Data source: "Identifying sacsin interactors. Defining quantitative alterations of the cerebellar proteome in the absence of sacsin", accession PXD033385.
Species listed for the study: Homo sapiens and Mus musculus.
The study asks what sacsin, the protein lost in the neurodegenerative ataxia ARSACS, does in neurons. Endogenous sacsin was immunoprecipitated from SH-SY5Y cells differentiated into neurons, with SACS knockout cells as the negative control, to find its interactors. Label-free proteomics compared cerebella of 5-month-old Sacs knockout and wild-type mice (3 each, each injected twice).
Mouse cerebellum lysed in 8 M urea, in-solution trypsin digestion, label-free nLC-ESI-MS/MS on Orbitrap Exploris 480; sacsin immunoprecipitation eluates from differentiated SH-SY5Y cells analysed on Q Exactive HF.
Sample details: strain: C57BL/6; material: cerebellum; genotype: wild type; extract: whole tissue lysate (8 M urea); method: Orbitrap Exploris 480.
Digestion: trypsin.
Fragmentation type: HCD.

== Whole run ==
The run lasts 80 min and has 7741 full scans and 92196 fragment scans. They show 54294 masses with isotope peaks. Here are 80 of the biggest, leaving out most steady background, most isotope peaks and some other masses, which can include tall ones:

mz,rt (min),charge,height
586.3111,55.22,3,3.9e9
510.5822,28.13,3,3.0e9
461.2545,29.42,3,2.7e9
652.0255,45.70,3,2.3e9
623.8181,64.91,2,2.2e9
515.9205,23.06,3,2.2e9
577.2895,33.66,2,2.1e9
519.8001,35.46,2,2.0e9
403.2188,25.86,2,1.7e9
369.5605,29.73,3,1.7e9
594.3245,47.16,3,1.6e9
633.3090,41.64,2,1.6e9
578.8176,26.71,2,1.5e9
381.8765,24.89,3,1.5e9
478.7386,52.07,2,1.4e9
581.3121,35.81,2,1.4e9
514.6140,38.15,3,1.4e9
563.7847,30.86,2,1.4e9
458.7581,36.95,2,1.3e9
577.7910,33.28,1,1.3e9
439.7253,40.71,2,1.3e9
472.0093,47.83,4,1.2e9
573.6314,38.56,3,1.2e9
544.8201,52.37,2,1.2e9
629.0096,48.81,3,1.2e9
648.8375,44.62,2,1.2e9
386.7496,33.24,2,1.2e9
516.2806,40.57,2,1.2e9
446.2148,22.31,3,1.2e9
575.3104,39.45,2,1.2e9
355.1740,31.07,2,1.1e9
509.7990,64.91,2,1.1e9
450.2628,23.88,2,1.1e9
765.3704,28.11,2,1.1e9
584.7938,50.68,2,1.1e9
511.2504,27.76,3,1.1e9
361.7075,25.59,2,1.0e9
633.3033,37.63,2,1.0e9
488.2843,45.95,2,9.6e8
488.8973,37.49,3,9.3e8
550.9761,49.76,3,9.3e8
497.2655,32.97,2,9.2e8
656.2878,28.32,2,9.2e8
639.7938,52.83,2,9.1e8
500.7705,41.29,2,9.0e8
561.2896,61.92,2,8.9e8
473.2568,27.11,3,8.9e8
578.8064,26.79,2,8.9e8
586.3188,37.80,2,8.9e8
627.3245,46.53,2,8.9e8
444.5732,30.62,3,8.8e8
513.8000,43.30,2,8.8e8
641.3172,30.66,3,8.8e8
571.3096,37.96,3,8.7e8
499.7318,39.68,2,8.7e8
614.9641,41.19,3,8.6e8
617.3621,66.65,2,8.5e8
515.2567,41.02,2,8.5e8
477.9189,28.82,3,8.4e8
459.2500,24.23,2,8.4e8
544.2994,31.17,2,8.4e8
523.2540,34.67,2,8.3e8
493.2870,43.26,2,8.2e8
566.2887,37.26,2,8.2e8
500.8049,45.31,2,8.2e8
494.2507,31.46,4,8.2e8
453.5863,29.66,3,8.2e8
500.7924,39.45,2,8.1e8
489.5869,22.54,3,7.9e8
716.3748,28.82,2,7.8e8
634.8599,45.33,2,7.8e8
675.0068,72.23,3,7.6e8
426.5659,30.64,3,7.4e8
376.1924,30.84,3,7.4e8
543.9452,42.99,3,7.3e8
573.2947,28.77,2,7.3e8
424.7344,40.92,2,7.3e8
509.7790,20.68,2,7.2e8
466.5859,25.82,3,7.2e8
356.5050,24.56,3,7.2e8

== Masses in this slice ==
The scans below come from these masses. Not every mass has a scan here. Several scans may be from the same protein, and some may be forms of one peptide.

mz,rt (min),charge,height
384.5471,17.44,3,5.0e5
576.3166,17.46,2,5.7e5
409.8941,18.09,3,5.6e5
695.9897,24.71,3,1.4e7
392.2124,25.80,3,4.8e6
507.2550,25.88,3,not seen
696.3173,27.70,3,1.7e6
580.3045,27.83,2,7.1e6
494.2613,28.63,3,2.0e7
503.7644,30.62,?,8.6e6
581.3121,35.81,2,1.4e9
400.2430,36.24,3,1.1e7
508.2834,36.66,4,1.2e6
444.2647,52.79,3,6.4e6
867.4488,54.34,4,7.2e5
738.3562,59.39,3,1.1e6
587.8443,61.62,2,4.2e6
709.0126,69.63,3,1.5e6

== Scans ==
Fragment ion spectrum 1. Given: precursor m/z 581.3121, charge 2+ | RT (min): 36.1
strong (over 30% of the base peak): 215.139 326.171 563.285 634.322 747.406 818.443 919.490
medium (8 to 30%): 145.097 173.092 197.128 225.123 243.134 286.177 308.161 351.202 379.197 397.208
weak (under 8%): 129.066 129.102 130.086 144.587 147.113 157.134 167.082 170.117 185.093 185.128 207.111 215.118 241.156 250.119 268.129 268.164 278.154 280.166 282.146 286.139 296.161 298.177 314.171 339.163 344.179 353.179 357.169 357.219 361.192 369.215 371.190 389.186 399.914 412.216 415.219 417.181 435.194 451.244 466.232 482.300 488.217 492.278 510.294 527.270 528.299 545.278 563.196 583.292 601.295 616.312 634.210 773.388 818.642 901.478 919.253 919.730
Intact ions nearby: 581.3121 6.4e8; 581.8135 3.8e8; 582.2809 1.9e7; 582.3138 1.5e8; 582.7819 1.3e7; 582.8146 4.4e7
Putative peptide: EITALAPSTMK
Confidence: near certain
Protein: Actin, cytoplasmic 2 (Actg1, P63260) (or a close relative)
Marked peaks: {"y1-H2O+": 129.10, "y1-NH3+": 130.09, "int(TA-CO)": 145.10, "y1+": 147.11, "int(AL-CO)": 157.13, "int(PS-H2O)": 167.08, "int(TA)": 173.09, "int(PS)": 185.09, "int(AL)": 185.13, "a2+": 215.14, "b2-H2O+": 225.12, "b2+": 243.13, "int(PST-H2O)": 268.13, "int(ITA-H2O)": 268.16, "y2+": 278.15, "y5++": 282.15, "int(PST)": 286.14, "int(ITA)": 286.18, "b3-H2O+": 326.17, "b3+": 344.18, "y3-H2O+": 361.19, "int(LAPS)": 369.22, "y3+": 379.20, "b4-H2O+": 397.21, "b4+": 415.22, "int(PSTM)": 417.18, "y9-H2O++": 451.24, "y4+": 466.23, "b5-H2O+": 510.29, "b5+": 528.30, "y5-H2O+": 545.28, "y5+": 563.29, "y6-H2O+": 616.31, "y6+": 634.32, "y7+": 747.41, "y8+": 818.44, "y9-H2O+": 901.48, "y9+": 919.49}

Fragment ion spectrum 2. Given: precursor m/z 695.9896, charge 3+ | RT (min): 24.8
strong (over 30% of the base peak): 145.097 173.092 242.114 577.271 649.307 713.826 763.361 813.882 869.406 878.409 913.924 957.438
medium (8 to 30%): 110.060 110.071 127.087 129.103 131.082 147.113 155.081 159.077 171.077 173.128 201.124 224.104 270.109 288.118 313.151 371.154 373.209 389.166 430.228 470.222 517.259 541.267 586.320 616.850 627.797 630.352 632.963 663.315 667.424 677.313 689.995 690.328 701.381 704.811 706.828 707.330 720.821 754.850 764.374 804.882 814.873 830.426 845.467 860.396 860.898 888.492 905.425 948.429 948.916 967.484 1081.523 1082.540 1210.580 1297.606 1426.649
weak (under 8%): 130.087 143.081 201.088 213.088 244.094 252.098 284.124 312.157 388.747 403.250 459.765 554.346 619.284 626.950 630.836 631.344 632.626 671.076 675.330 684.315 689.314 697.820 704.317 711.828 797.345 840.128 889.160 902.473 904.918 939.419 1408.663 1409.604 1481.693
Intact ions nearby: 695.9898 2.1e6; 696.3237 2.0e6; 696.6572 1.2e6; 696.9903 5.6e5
Putative peptide: ATSAETVESENHEALSGPEK
Confidence: near certain
Protein: Ubiquitin carboxyl-terminal hydrolase MINDY-1 (Mindy1, Q76LS9)
Marked peaks: {"Imm-H": 110.07, "y1-H2O+": 129.10, "y1-NH3+": 130.09, "int(SA-CO)": 131.08, "a2+": 145.10, "y1+": 147.11, "b2-H2O+": 155.08, "int(SA)": 159.08, "b2+": 173.09, "int(TV-CO)": 173.13, "int(AE)": 201.09, "int(TV)": 201.12, "b3-H2O+": 242.11, "int(EN)": 244.09, "int(SAE-H2O)": 270.11, "int(GPE)": 284.12, "int(SAE)": 288.12, "b4-H2O+": 313.15, "int(SGPE)": 371.15, "y3+": 373.21, "int(TSAE)": 389.17, "y4+": 430.23, "y5+": 517.26, "y10++": 541.27, "y6+": 630.35, "y12++": 649.31, "parent-H2O+++": 690.00, "parent-H2O+++ iso1": 690.33, "y7+": 701.38, "y13-H2O++": 704.81, "y13++": 713.83, "y14-NH3++": 754.85, "y14++": 763.36, "y15-H2O++": 804.88, "y15++": 813.88, "y8+": 830.43, "y16-H2O++": 869.41, "y16++": 878.41, "y17-H2O++": 904.92, "y17-NH3++": 905.43, "y17++": 913.92, "y18-H2O++": 948.43, "y18-NH3++": 948.92, "y18++": 957.44, "y9+": 967.48, "y10+": 1081.52, "y11+": 1210.58, "y12+": 1297.61, "y13-NH3+": 1409.60, "y13+": 1426.65}

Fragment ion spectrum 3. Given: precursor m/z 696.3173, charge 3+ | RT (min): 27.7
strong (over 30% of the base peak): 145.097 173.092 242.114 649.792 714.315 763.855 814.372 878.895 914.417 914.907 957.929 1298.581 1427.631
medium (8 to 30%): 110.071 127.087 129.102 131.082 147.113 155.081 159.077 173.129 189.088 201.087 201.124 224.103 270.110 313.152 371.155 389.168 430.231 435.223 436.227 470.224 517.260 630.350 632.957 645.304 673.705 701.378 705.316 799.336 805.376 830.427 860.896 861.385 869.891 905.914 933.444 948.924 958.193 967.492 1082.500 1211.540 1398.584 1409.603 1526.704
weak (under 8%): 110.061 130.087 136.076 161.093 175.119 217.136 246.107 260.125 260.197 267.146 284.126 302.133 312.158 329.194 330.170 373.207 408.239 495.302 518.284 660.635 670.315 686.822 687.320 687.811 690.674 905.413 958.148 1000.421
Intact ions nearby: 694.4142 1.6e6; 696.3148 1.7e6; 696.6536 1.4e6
Against scan 2, the neutral mass is about 0.98 Da heavier. The peaks in common include scan 2's y1+, y3+, y4+, y5+, y6+, y7+, y8+ and y9+. Moved by the same mass, divided by the ion's charge: that scan's y10+ to 1082.50, y11+ to 1211.54, y12+ to 1298.58, y12++ to 649.79, y13+ to 1427.63.
Putative peptide: ATSAETVESEN[+0.9840]HEALSGPEK
Confidence: near certain
Protein: Ubiquitin carboxyl-terminal hydrolase MINDY-1 (Mindy1, Q76LS9)
Marked peaks: {"Imm-H": 110.07, "y1-H2O+": 129.10, "y1-NH3+": 130.09, "int(SA-CO)": 131.08, "a2+": 145.10, "y1+": 147.11, "b2-H2O+": 155.08, "int(SA)": 159.08, "int(TS-CO)": 161.09, "b2+": 173.09, "int(TV-CO)": 173.13, "int(TS)": 189.09, "int(AE)": 201.09, "int(TV)": 201.12, "b3-H2O+": 242.11, "b3+": 260.13, "int(GPE)": 284.13, "int(AET)": 302.13, "b4-H2O+": 313.15, "int(SGPE)": 371.16, "y3+": 373.21, "int(TSAE)": 389.17, "y4+": 430.23, "y5+": 517.26, "y6+": 630.35, "y12++": 649.79, "y7+": 701.38, "y13-H2O++": 705.32, "y13++": 714.32, "y14++": 763.86, "y15-H2O++": 805.38, "y15++": 814.37, "y8+": 830.43, "y16-H2O++": 869.89, "y16++": 878.90, "y17-H2O++": 905.41, "y17-NH3++": 905.91, "y17++": 914.42, "y18-H2O++": 948.92, "y18++": 957.93, "y9+": 967.49, "y10+": 1082.50, "y11+": 1211.54, "y12+": 1298.58, "y13-H2O+": 1409.60, "y13+": 1427.63, "y14+": 1526.70}

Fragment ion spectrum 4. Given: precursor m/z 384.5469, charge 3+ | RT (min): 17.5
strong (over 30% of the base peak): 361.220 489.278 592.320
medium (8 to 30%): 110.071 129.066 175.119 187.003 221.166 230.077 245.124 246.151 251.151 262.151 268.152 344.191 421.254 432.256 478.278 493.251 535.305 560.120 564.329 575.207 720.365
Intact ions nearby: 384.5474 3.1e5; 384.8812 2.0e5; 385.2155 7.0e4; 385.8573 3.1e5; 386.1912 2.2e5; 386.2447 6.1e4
Putative peptide: HLVAGGGAGAVSR
Confidence: near certain
Protein: Mitochondrial adenyl nucleotide antiporter SLC25A25 (Slc25a25, A2ASZ8)
Marked peaks: {"Imm-H": 110.07, "int(AG)": 129.07, "y1+": 175.12, "y2-NH3+": 245.12, "b2+": 251.15, "y2+": 262.15, "b6++": 268.15, "y3-NH3+": 344.19, "y3+": 361.22, "b4+": 421.25, "y4+": 432.26, "b5+": 478.28, "y5+": 489.28, "a7+": 564.33, "b7+": 592.32}

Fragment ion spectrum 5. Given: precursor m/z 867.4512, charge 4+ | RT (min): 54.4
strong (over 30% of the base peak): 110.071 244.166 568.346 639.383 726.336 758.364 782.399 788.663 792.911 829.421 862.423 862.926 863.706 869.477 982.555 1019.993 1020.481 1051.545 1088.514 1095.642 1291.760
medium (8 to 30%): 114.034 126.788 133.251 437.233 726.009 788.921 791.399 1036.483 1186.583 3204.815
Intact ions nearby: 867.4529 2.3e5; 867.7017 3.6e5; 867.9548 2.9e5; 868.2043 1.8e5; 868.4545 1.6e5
Putative peptide: IWHH[+15.9949]TFYNELRVAPEEHPVLLTEAPLNPK
Confidence: long shot
Competing matches: IWHHTFYNELRVAP[+15.9949]EEHPVLLTEAPLNPK (long shot); IW[+15.9949]HHTFYNELRVAPEEHPVLLTEAPLNPK (long shot)
Localization is not certain.
Protein: Actin, cytoplasmic 2 (Actg1, P63260) (or a close relative), if the peptide is right
Marked peaks (top candidate): {"Imm-H": 110.07, "y2+": 244.17, "b3+": 437.23, "y5+": 568.35, "y6+": 639.38, "b17+++": 726.01, "b18+++": 758.36, "b19+++": 791.40, "y8+": 869.48, "y9+": 982.56, "b16++": 1019.99, "b17++": 1088.51, "y10+": 1095.64, "b19++": 1186.58, "y12+": 1291.76}

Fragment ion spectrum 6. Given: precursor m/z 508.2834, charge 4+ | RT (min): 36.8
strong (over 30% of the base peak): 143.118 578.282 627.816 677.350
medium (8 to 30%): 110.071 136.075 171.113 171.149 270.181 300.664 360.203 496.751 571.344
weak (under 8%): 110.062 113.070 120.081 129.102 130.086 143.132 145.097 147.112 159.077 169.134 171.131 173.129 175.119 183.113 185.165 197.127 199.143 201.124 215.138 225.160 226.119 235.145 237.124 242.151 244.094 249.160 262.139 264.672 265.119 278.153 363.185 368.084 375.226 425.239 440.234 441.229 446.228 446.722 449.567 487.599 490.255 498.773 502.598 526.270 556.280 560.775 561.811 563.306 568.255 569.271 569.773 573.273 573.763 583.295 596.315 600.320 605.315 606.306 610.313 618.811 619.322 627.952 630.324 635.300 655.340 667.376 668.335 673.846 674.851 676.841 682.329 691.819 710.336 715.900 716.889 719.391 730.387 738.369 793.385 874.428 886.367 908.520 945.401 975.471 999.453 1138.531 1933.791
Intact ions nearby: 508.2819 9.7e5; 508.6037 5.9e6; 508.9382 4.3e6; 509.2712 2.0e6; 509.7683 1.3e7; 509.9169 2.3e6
Putative peptide: RRATDPPSLQSHIPVLDK
Confidence: very likely
Protein: Dystonin (Dst, Q91ZU6)
Marked peaks: {"Imm-H": 110.07, "y1-H2O+": 129.10, "y1-NH3+": 130.09, "y1+": 147.11, "y2+": 262.14, "b5++": 300.66, "y3+": 375.23, "b8++": 441.23, "b12+++": 449.57, "y5+": 571.34, "b5-NH3+": 583.30, "b11-H2O++": 596.32, "b5+": 600.32, "b11++": 605.32, "y12++": 667.38, "b12++": 673.85, "y13++": 715.90, "b13++": 730.39, "y8+": 908.52}

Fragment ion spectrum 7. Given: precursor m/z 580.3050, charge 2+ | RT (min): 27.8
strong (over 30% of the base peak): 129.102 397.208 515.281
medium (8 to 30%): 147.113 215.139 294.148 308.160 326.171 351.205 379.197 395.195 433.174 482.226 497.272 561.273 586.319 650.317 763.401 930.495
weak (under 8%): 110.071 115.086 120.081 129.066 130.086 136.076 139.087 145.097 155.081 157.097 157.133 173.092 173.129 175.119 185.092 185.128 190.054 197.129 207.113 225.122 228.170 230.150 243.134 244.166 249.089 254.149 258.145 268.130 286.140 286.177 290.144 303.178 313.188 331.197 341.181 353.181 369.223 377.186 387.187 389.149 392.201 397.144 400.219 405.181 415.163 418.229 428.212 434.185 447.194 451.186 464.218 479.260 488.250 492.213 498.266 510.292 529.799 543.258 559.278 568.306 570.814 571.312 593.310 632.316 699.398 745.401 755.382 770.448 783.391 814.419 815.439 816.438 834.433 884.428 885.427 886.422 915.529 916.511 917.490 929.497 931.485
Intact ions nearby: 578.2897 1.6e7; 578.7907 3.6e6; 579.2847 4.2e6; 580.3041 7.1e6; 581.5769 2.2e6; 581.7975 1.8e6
Putative peptide: EIT[-18.0106]ALAPSTM[+15.9949]K
Confidence: very likely
Protein: Actin, cytoplasmic 2 (Actg1, P63260) (or a close relative)
Marked peaks: {"y1-H2O+": 129.10, "y1-NH3+": 130.09, "y1+": 147.11, "int(T[-18.0106]A)": 155.08, "int(PS-CO)": 157.10, "int(AL-CO)": 157.13, "int(PS)": 185.09, "int(AL)": 185.13, "int(IT[-18.0106])": 197.13, "a2+": 215.14, "b2-H2O+": 225.12, "y2-CH4SO+": 230.15, "b2+": 243.13, "int(TM[+15.9949])": 249.09, "y5-CH4SO++": 258.15, "int(PST-H2O)": 268.13, "int(PST)": 286.14, "y5++": 290.14, "y2+": 294.15, "b3-H2O+": 308.16, "b3+": 326.17, "y3-CH4SO+": 331.20, "y3-H2O+": 377.19, "b4-H2O+": 379.20, "y3+": 395.20, "b4+": 397.21, "y4-CH4SO+": 418.23, "int(PSTM[+15.9949])": 433.17, "y4-H2O+": 464.22, "y4+": 482.23, "b5+": 510.29, "y5-CH4SO+": 515.28, "y5-H2O+": 561.27, "y6-CH4SO+": 586.32, "y6+": 650.32, "y7-CH4SO+": 699.40, "y7+": 763.40, "y8+": 834.43}

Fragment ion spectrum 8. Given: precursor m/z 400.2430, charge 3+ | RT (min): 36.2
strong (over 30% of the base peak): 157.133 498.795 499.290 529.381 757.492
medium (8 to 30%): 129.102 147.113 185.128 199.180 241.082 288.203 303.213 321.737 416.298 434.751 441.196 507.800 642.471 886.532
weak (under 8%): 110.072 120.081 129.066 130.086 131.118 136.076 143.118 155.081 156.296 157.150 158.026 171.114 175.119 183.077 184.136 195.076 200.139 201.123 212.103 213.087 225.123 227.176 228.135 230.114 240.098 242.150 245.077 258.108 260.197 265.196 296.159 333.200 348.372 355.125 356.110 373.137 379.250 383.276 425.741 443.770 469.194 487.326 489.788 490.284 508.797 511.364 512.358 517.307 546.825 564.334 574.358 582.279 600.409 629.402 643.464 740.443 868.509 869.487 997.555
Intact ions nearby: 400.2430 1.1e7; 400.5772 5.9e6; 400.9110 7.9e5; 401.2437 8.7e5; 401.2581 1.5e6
Putative peptide: ALQEDILLRK
Confidence: near certain
Protein: Dystonin (Dst, Q91ZU6)
Marked peaks: {"y1-H2O+": 129.10, "y1-NH3+": 130.09, "y1+": 147.11, "a2+": 157.13, "b2+": 185.13, "int(IL-CO)": 199.18, "y3-NH3++": 200.14, "int(IL)": 227.18, "int(QE-CO)": 230.11, "int(QE-H2O)": 240.10, "int(LQ)": 242.15, "int(ED)": 245.08, "int(QE)": 258.11, "y4++": 265.20, "b3-NH3+": 296.16, "y2+": 303.21, "y5++": 321.74, "int(QED-H2O)": 355.13, "int(QED)": 373.14, "y6++": 379.25, "int(LLR)": 383.28, "y3+": 416.30, "y7++": 443.77, "y8-H2O++": 498.80, "y8-NH3++": 499.29, "y8++": 507.80, "y4-NH3+": 512.36, "y4+": 529.38, "y5+": 642.47, "y6+": 757.49, "y7+": 886.53}

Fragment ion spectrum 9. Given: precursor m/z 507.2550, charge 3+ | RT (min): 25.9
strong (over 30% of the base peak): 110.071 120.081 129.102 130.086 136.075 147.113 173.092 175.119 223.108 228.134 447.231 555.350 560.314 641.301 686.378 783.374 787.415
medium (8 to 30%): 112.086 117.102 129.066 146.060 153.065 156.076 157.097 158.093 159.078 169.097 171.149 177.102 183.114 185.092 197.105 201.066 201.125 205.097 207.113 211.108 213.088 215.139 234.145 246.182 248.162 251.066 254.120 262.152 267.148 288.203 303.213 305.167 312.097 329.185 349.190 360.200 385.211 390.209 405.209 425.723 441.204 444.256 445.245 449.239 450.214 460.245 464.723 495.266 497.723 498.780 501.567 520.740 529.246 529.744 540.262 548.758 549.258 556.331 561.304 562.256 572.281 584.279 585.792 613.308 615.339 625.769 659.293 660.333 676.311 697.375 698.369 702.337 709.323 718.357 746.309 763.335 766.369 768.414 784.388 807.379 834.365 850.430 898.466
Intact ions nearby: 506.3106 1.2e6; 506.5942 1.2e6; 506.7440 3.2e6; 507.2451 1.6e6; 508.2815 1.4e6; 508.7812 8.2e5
Putative peptide: KLEALMASNDSANR
Confidence: near certain
Protein: Dystonin (Dst, Q91ZU6)
Marked peaks: {"Imm-R-NH3": 112.09, "y1-NH3+": 158.09, "y1+": 175.12, "y3+": 360.20, "y4+": 447.23, "b5+": 555.35, "y5+": 562.26, "y6+": 676.31, "y7-NH3+": 746.31, "y7+": 763.34, "y8+": 834.37}

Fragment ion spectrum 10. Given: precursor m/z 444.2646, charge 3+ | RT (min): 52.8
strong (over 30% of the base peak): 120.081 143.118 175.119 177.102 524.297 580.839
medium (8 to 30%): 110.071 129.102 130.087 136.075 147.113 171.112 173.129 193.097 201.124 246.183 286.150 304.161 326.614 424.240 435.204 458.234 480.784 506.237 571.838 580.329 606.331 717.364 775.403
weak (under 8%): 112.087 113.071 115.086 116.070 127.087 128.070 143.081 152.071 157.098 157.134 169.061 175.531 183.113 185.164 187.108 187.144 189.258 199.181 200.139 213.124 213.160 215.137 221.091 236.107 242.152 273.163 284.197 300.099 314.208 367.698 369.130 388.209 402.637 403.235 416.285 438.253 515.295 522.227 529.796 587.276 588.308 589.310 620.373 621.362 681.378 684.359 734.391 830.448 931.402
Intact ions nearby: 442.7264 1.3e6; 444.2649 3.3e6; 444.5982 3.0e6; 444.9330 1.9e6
Putative peptide: GILSLIQSSTRR
Confidence: near certain
Protein: Mitochondrial fission factor (Mff, Q6PCP5)
Marked peaks: {"Imm-R-NH3": 112.09, "a2+": 143.12, "b2+": 171.11, "int(LS-CO)": 173.13, "y1+": 175.12, "int(LS-H2O)": 183.11, "int(LS)": 201.12, "int(IQ)": 242.15, "b3+": 284.20, "int(ILS)": 314.21, "y6++": 367.70, "y7++": 424.24, "y8++": 480.78, "y9-H2O++": 515.30, "y9++": 524.30, "y10-H2O++": 571.84, "y10++": 580.84, "y5-NH3+": 589.31, "y5+": 606.33, "y6-NH3+": 717.36, "y6+": 734.39, "y7-NH3+": 830.45}

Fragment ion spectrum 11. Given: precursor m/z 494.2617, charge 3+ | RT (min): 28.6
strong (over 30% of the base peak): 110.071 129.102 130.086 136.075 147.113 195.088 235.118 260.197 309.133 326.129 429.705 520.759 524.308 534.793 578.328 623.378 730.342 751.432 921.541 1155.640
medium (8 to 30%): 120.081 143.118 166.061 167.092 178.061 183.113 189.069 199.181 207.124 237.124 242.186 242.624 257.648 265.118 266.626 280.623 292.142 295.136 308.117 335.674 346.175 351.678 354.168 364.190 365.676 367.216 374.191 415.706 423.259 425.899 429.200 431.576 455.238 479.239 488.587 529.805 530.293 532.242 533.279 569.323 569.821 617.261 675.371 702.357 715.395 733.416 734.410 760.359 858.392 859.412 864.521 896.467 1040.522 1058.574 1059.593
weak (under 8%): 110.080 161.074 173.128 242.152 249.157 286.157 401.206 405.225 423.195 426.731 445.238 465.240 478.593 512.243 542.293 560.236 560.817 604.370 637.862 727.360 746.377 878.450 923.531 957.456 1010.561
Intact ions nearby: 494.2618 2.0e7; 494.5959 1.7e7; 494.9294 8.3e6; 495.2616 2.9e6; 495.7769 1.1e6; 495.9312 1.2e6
Putative peptide: MGHPHGLQVTYLK
Confidence: near certain
Protein: ArfGAP with dual PH domains 1 (Adap1, E9PY16)
Marked peaks: {"Imm-H": 110.07, "y1-H2O+": 129.10, "y1-NH3+": 130.09, "Imm-Y": 136.08, "y1+": 147.11, "a2+": 161.07, "int(GH-CO)": 167.09, "b2+": 189.07, "int(GH)": 195.09, "int(HP-CO)": 207.12, "int(HP)": 235.12, "int(TY-CO)": 237.12, "int(LQ)": 242.15, "y2-H2O+": 242.19, "y2+": 260.20, "int(TY)": 265.12, "b5++": 280.62, "int(GHP)": 292.14, "b3-H2O+": 308.12, "b6++": 309.13, "b3+": 326.13, "b7++": 365.68, "y6-H2O++": 367.22, "int(PHGL)": 405.23, "y3+": 423.26, "int(GHPH)": 429.20, "b8++": 429.71, "y11+++": 431.58, "b9++": 479.24, "parent-NH3+++": 488.59, "b10-H2O++": 520.76, "y4+": 524.31, "y9++": 529.81, "a5+": 532.24, "int(PHGLQ)": 533.28, "b5+": 560.24, "y10-H2O++": 569.32, "y10-NH3++": 569.82, "y10++": 578.33, "b6+": 617.26, "y5+": 623.38, "y11-H2O++": 637.86, "y12++": 675.37, "b7+": 730.34, "y6-H2O+": 733.42, "y6-NH3+": 734.41, "y6+": 751.43, "b8+": 858.39, "y7+": 864.52, "y8+": 921.54, "b10-H2O+": 1040.52, "y10+": 1155.64}

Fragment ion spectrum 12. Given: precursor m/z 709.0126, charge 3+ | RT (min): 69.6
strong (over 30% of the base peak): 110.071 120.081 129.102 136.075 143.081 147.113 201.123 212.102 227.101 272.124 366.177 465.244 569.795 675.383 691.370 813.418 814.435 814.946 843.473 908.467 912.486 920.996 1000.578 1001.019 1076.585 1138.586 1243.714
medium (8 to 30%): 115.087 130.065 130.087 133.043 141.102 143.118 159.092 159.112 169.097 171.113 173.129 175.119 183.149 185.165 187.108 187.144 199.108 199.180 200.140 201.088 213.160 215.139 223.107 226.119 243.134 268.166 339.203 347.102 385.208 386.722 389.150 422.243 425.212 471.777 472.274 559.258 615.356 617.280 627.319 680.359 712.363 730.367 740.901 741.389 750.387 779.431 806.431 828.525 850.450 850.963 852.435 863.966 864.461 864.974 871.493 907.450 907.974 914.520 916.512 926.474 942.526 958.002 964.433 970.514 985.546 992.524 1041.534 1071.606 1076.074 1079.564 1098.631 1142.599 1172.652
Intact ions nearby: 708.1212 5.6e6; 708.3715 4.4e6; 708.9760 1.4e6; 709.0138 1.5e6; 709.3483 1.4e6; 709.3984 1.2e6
Putative peptide: MQAQASIEGAPEVTMSSLFK
Confidence: very likely
Protein: Mitochondrial adenyl nucleotide antiporter SLC25A25 (Slc25a25, A2ASZ8)
Marked peaks: {"Imm-F": 120.08, "y1-H2O+": 129.10, "y1-NH3+": 130.09, "y1+": 147.11, "y10++": 569.80, "b6+": 617.28, "y6+": 712.36, "b7+": 730.37, "y7+": 813.42, "y8+": 912.49, "y9+": 1041.53, "y10+": 1138.59}

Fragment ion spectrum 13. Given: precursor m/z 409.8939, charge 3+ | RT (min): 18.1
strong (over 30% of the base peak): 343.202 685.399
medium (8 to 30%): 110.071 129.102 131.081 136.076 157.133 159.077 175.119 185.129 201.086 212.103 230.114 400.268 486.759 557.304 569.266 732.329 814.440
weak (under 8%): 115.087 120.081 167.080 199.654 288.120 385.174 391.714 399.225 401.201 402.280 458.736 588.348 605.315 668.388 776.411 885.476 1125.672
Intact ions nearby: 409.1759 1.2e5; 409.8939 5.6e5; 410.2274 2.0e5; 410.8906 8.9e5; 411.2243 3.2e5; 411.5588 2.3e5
Putative peptide: IAASAEPADRVK
Confidence: near certain
Protein: Dystonin (Dst, Q91ZU6)
Marked peaks: {"y1-H2O+": 129.10, "int(AS-CO)": 131.08, "a2+": 157.13, "int(AS)": 159.08, "b2+": 185.13, "int(AE)": 201.09, "int(AAS-H2O)": 212.10, "int(AAS)": 230.11, "int(SAE)": 288.12, "b4+": 343.20, "int(SAEP)": 385.17, "y3+": 402.28, "y9++": 486.76, "y5+": 588.35, "y6+": 685.40, "y7+": 814.44, "y8+": 885.48}

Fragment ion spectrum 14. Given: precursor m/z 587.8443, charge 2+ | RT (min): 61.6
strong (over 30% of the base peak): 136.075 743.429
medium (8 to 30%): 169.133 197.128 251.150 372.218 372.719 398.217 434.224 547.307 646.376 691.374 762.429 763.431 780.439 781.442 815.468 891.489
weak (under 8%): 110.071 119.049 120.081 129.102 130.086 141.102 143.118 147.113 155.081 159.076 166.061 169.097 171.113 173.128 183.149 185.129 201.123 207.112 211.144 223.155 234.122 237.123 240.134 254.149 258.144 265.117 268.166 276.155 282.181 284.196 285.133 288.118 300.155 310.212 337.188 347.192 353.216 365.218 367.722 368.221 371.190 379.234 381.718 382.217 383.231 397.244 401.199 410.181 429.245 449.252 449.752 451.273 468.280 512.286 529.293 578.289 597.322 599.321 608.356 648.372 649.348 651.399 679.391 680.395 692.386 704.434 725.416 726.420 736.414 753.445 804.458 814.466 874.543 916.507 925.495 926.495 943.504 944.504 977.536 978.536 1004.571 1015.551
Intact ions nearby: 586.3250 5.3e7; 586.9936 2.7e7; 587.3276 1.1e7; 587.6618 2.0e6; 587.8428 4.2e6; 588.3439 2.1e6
Against scan 10, this peptide measures about 156.10 Da lighter. Recurring here: that scan's b2+ and b3+. Moved by the same mass: that scan's y6+ to 578.29 (y5+ here).
Putative peptide: GILSLIQSSTR
Confidence: very likely
Protein: Mitochondrial fission factor (Mff, Q6PCP5)
Marked peaks: {"a2+": 143.12, "b2+": 171.11, "b3+": 284.20, "y6-H2O++": 337.19, "b4-H2O+": 353.22, "y5+": 578.29, "y6+": 691.37, "y7+": 804.46, "y8+": 891.49, "y9+": 1004.57}
Likely also present: IHFPLATYAPVISAEK, charge 3, m/z 586.32; its peaks: y1+ 147.11, b2+ 251.15, y2+ 276.16, y3+ 347.19, b3+ 398.22, y4+ 434.22, y5+ 547.31, b5+ 608.36, y6+ 646.38, b6+ 679.39, y7+ 743.43, b7+ 780.44, y8+ 814.47, b8+ 943.50, y9+ 977.54

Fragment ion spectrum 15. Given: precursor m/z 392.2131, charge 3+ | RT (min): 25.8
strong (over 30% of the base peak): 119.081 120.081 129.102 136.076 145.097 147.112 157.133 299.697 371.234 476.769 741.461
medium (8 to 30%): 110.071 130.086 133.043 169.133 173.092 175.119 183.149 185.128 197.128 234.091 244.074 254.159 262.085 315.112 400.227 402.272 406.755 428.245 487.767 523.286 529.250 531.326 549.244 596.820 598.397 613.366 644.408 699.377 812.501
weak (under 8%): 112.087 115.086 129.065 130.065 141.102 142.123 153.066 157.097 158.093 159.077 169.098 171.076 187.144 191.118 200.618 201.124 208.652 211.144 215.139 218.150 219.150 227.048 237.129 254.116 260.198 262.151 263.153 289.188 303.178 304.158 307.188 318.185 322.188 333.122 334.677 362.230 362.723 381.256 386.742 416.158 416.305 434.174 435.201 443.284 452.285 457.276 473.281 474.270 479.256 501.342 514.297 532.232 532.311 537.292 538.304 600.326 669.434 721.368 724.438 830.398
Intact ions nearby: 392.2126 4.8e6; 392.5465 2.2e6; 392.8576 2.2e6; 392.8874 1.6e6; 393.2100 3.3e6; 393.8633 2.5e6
Putative peptide: TC[+57.0215]TAPLDRLK
Confidence: near certain
Protein: Mitochondrial adenyl nucleotide antiporter SLC25A25 (Slc25a25, A2ASZ8)
Marked peaks: {"Imm-R-NH3": 112.09, "y1-H2O+": 129.10, "y1-NH3+": 130.09, "Imm-C(cam)": 133.04, "y1+": 147.11, "y3++": 208.65, "a2+": 234.09, "b2-H2O+": 244.07, "y2+": 260.20, "b2+": 262.09, "int(C[+57.0215]TA-H2O)": 315.11, "int(C[+57.0215]TA)": 333.12, "y6-H2O++": 362.23, "y6-NH3++": 362.72, "y6++": 371.23, "y7++": 406.76, "b4-H2O+": 416.16, "b4+": 434.17, "y8++": 457.28, "y4-NH3+": 514.30, "y4+": 531.33, "y9++": 537.29, "y5+": 644.41, "y6-NH3+": 724.44, "y6+": 741.46, "y7+": 812.50}

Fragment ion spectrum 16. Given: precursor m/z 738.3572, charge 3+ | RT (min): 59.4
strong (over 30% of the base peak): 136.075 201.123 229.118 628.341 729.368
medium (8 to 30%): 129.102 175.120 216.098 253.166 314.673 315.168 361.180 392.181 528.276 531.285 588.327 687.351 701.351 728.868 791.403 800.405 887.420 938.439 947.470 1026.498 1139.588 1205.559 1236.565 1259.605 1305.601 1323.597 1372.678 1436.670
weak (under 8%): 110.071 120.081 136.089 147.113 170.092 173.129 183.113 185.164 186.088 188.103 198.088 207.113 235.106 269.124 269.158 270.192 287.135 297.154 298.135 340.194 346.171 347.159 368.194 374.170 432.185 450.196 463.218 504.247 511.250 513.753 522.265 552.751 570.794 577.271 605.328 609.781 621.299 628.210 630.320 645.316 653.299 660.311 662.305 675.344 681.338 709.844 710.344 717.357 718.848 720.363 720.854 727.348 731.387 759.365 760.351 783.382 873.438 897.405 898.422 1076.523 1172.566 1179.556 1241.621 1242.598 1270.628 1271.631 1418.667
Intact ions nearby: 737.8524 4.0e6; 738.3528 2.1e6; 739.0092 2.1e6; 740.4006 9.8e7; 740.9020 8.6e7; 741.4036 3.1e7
Putative peptide: DLYANTVLSGGTT[-18.0106]M[+15.9949]YPGIADR
Confidence: long shot
Competing matches: DLYANTVLSGGTT[-18.0106]M[+15.9949]YPGLADR (long shot); DLYANTVLSGGT[-18.0106]TM[+15.9949]YPGIADR (long shot)
Protein: Actin, cytoplasmic 2 (Actg1, P63260) (or a close relative)
Marked peaks (top candidate): {"Imm-Y": 136.08, "y1+": 175.12, "int(AN)": 186.09, "int(NT-CO)": 188.10, "int(NT-H2O)": 198.09, "a2+": 201.12, "int(YA-CO)": 207.11, "int(NT)": 216.10, "b2+": 229.12, "int(YA)": 235.11, "int(ANT-H2O)": 269.12, "int(ANT)": 287.14, "int(NTV-H2O)": 297.15, "y6++": 314.67, "int(NTV)": 315.17, "y3+": 361.18, "b3-H2O+": 374.17, "b3+": 392.18, "int(YANT)": 450.20, "b4+": 463.22, "y9++": 511.25, "y5+": 531.29, "y10-H2O++": 552.75, "b5+": 577.27, "y12-H2O++": 609.78, "y6+": 628.34, "y13-H2O++": 653.30, "y13++": 662.31, "y14-H2O++": 709.84, "y14-NH3++": 710.34, "y14++": 718.85, "b7-H2O+": 759.37, "b7-NH3+": 760.35, "y7+": 791.40, "b8-NH3+": 873.44, "y8+": 938.44, "y12-CH4SO+": 1172.57, "y11+": 1179.56, "y12+": 1236.57, "y13-CH4SO+": 1259.61, "y13-H2O+": 1305.60, "y13+": 1323.60, "y14-CH4SO+": 1372.68, "y14-H2O+": 1418.67, "y14+": 1436.67}

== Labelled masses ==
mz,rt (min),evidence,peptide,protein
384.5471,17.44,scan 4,HLVAGGGAGAVSR,Slc25a25
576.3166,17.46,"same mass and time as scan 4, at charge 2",HLVAGGGAGAVSR,Slc25a25
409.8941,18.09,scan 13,IAASAEPADRVK,Dst
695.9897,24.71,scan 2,ATSAETVESENHEALSGPEK,Mindy1
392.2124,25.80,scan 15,TC[+57.0215]TAPLDRLK,Slc25a25
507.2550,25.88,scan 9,KLEALMASNDSANR,Dst
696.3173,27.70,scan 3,ATSAETVESEN[+0.9840]HEALSGPEK,Mindy1
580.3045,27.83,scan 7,EIT[-18.0106]ALAPSTM[+15.9949]K,Actg1 (or a close relative)
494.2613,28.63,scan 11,MGHPHGLQVTYLK,Adap1
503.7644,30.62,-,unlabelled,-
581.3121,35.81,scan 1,EITALAPSTMK,Actg1 (or a close relative)
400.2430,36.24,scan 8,ALQEDILLRK,Dst
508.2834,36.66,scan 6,RRATDPPSLQSHIPVLDK,Dst
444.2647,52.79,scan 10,GILSLIQSSTRR,Mff
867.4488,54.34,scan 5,IWHH[+15.9949]TFYNELRVAPEEHPVLLTEAPLNPK (only a guess),"Actg1 (or a close relative), if the peptide is right"
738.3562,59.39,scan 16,DLYANTVLSGGTT[-18.0106]M[+15.9949]YPGIADR (site uncertain),Actg1 (or a close relative)
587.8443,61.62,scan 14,GILSLIQSSTR,Mff
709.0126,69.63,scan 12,MQAQASIEGAPEVTMSSLFK,Slc25a25

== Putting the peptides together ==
- Scans 1, 7 and 16: 2 peptides of Actin, cytoplasmic 2 (Actg1, P63260). These scans cover residues 292-312 and 316-326 of its 375 residues. Each could also come from a close relative. Scan 5 may belong here too.
- Scans 4, 12 and 15: 3 peptides of Mitochondrial adenyl nucleotide antiporter SLC25A25 (Slc25a25, A2ASZ8). These scans cover residues 189-211 and 405-424 of its 469 residues.
- Scans 6, 8, 9 and 13: 4 peptides of Dystonin (Dst, Q91ZU6). These scans cover residues 5151-5164, 5390-5401, 5477-5486 and 6921-6938 of its 7393 residues.
- Scans 10 and 14: 2 peptides of Mitochondrial fission factor (Mff, Q6PCP5). These scans cover residues 175-186 of its 291 residues.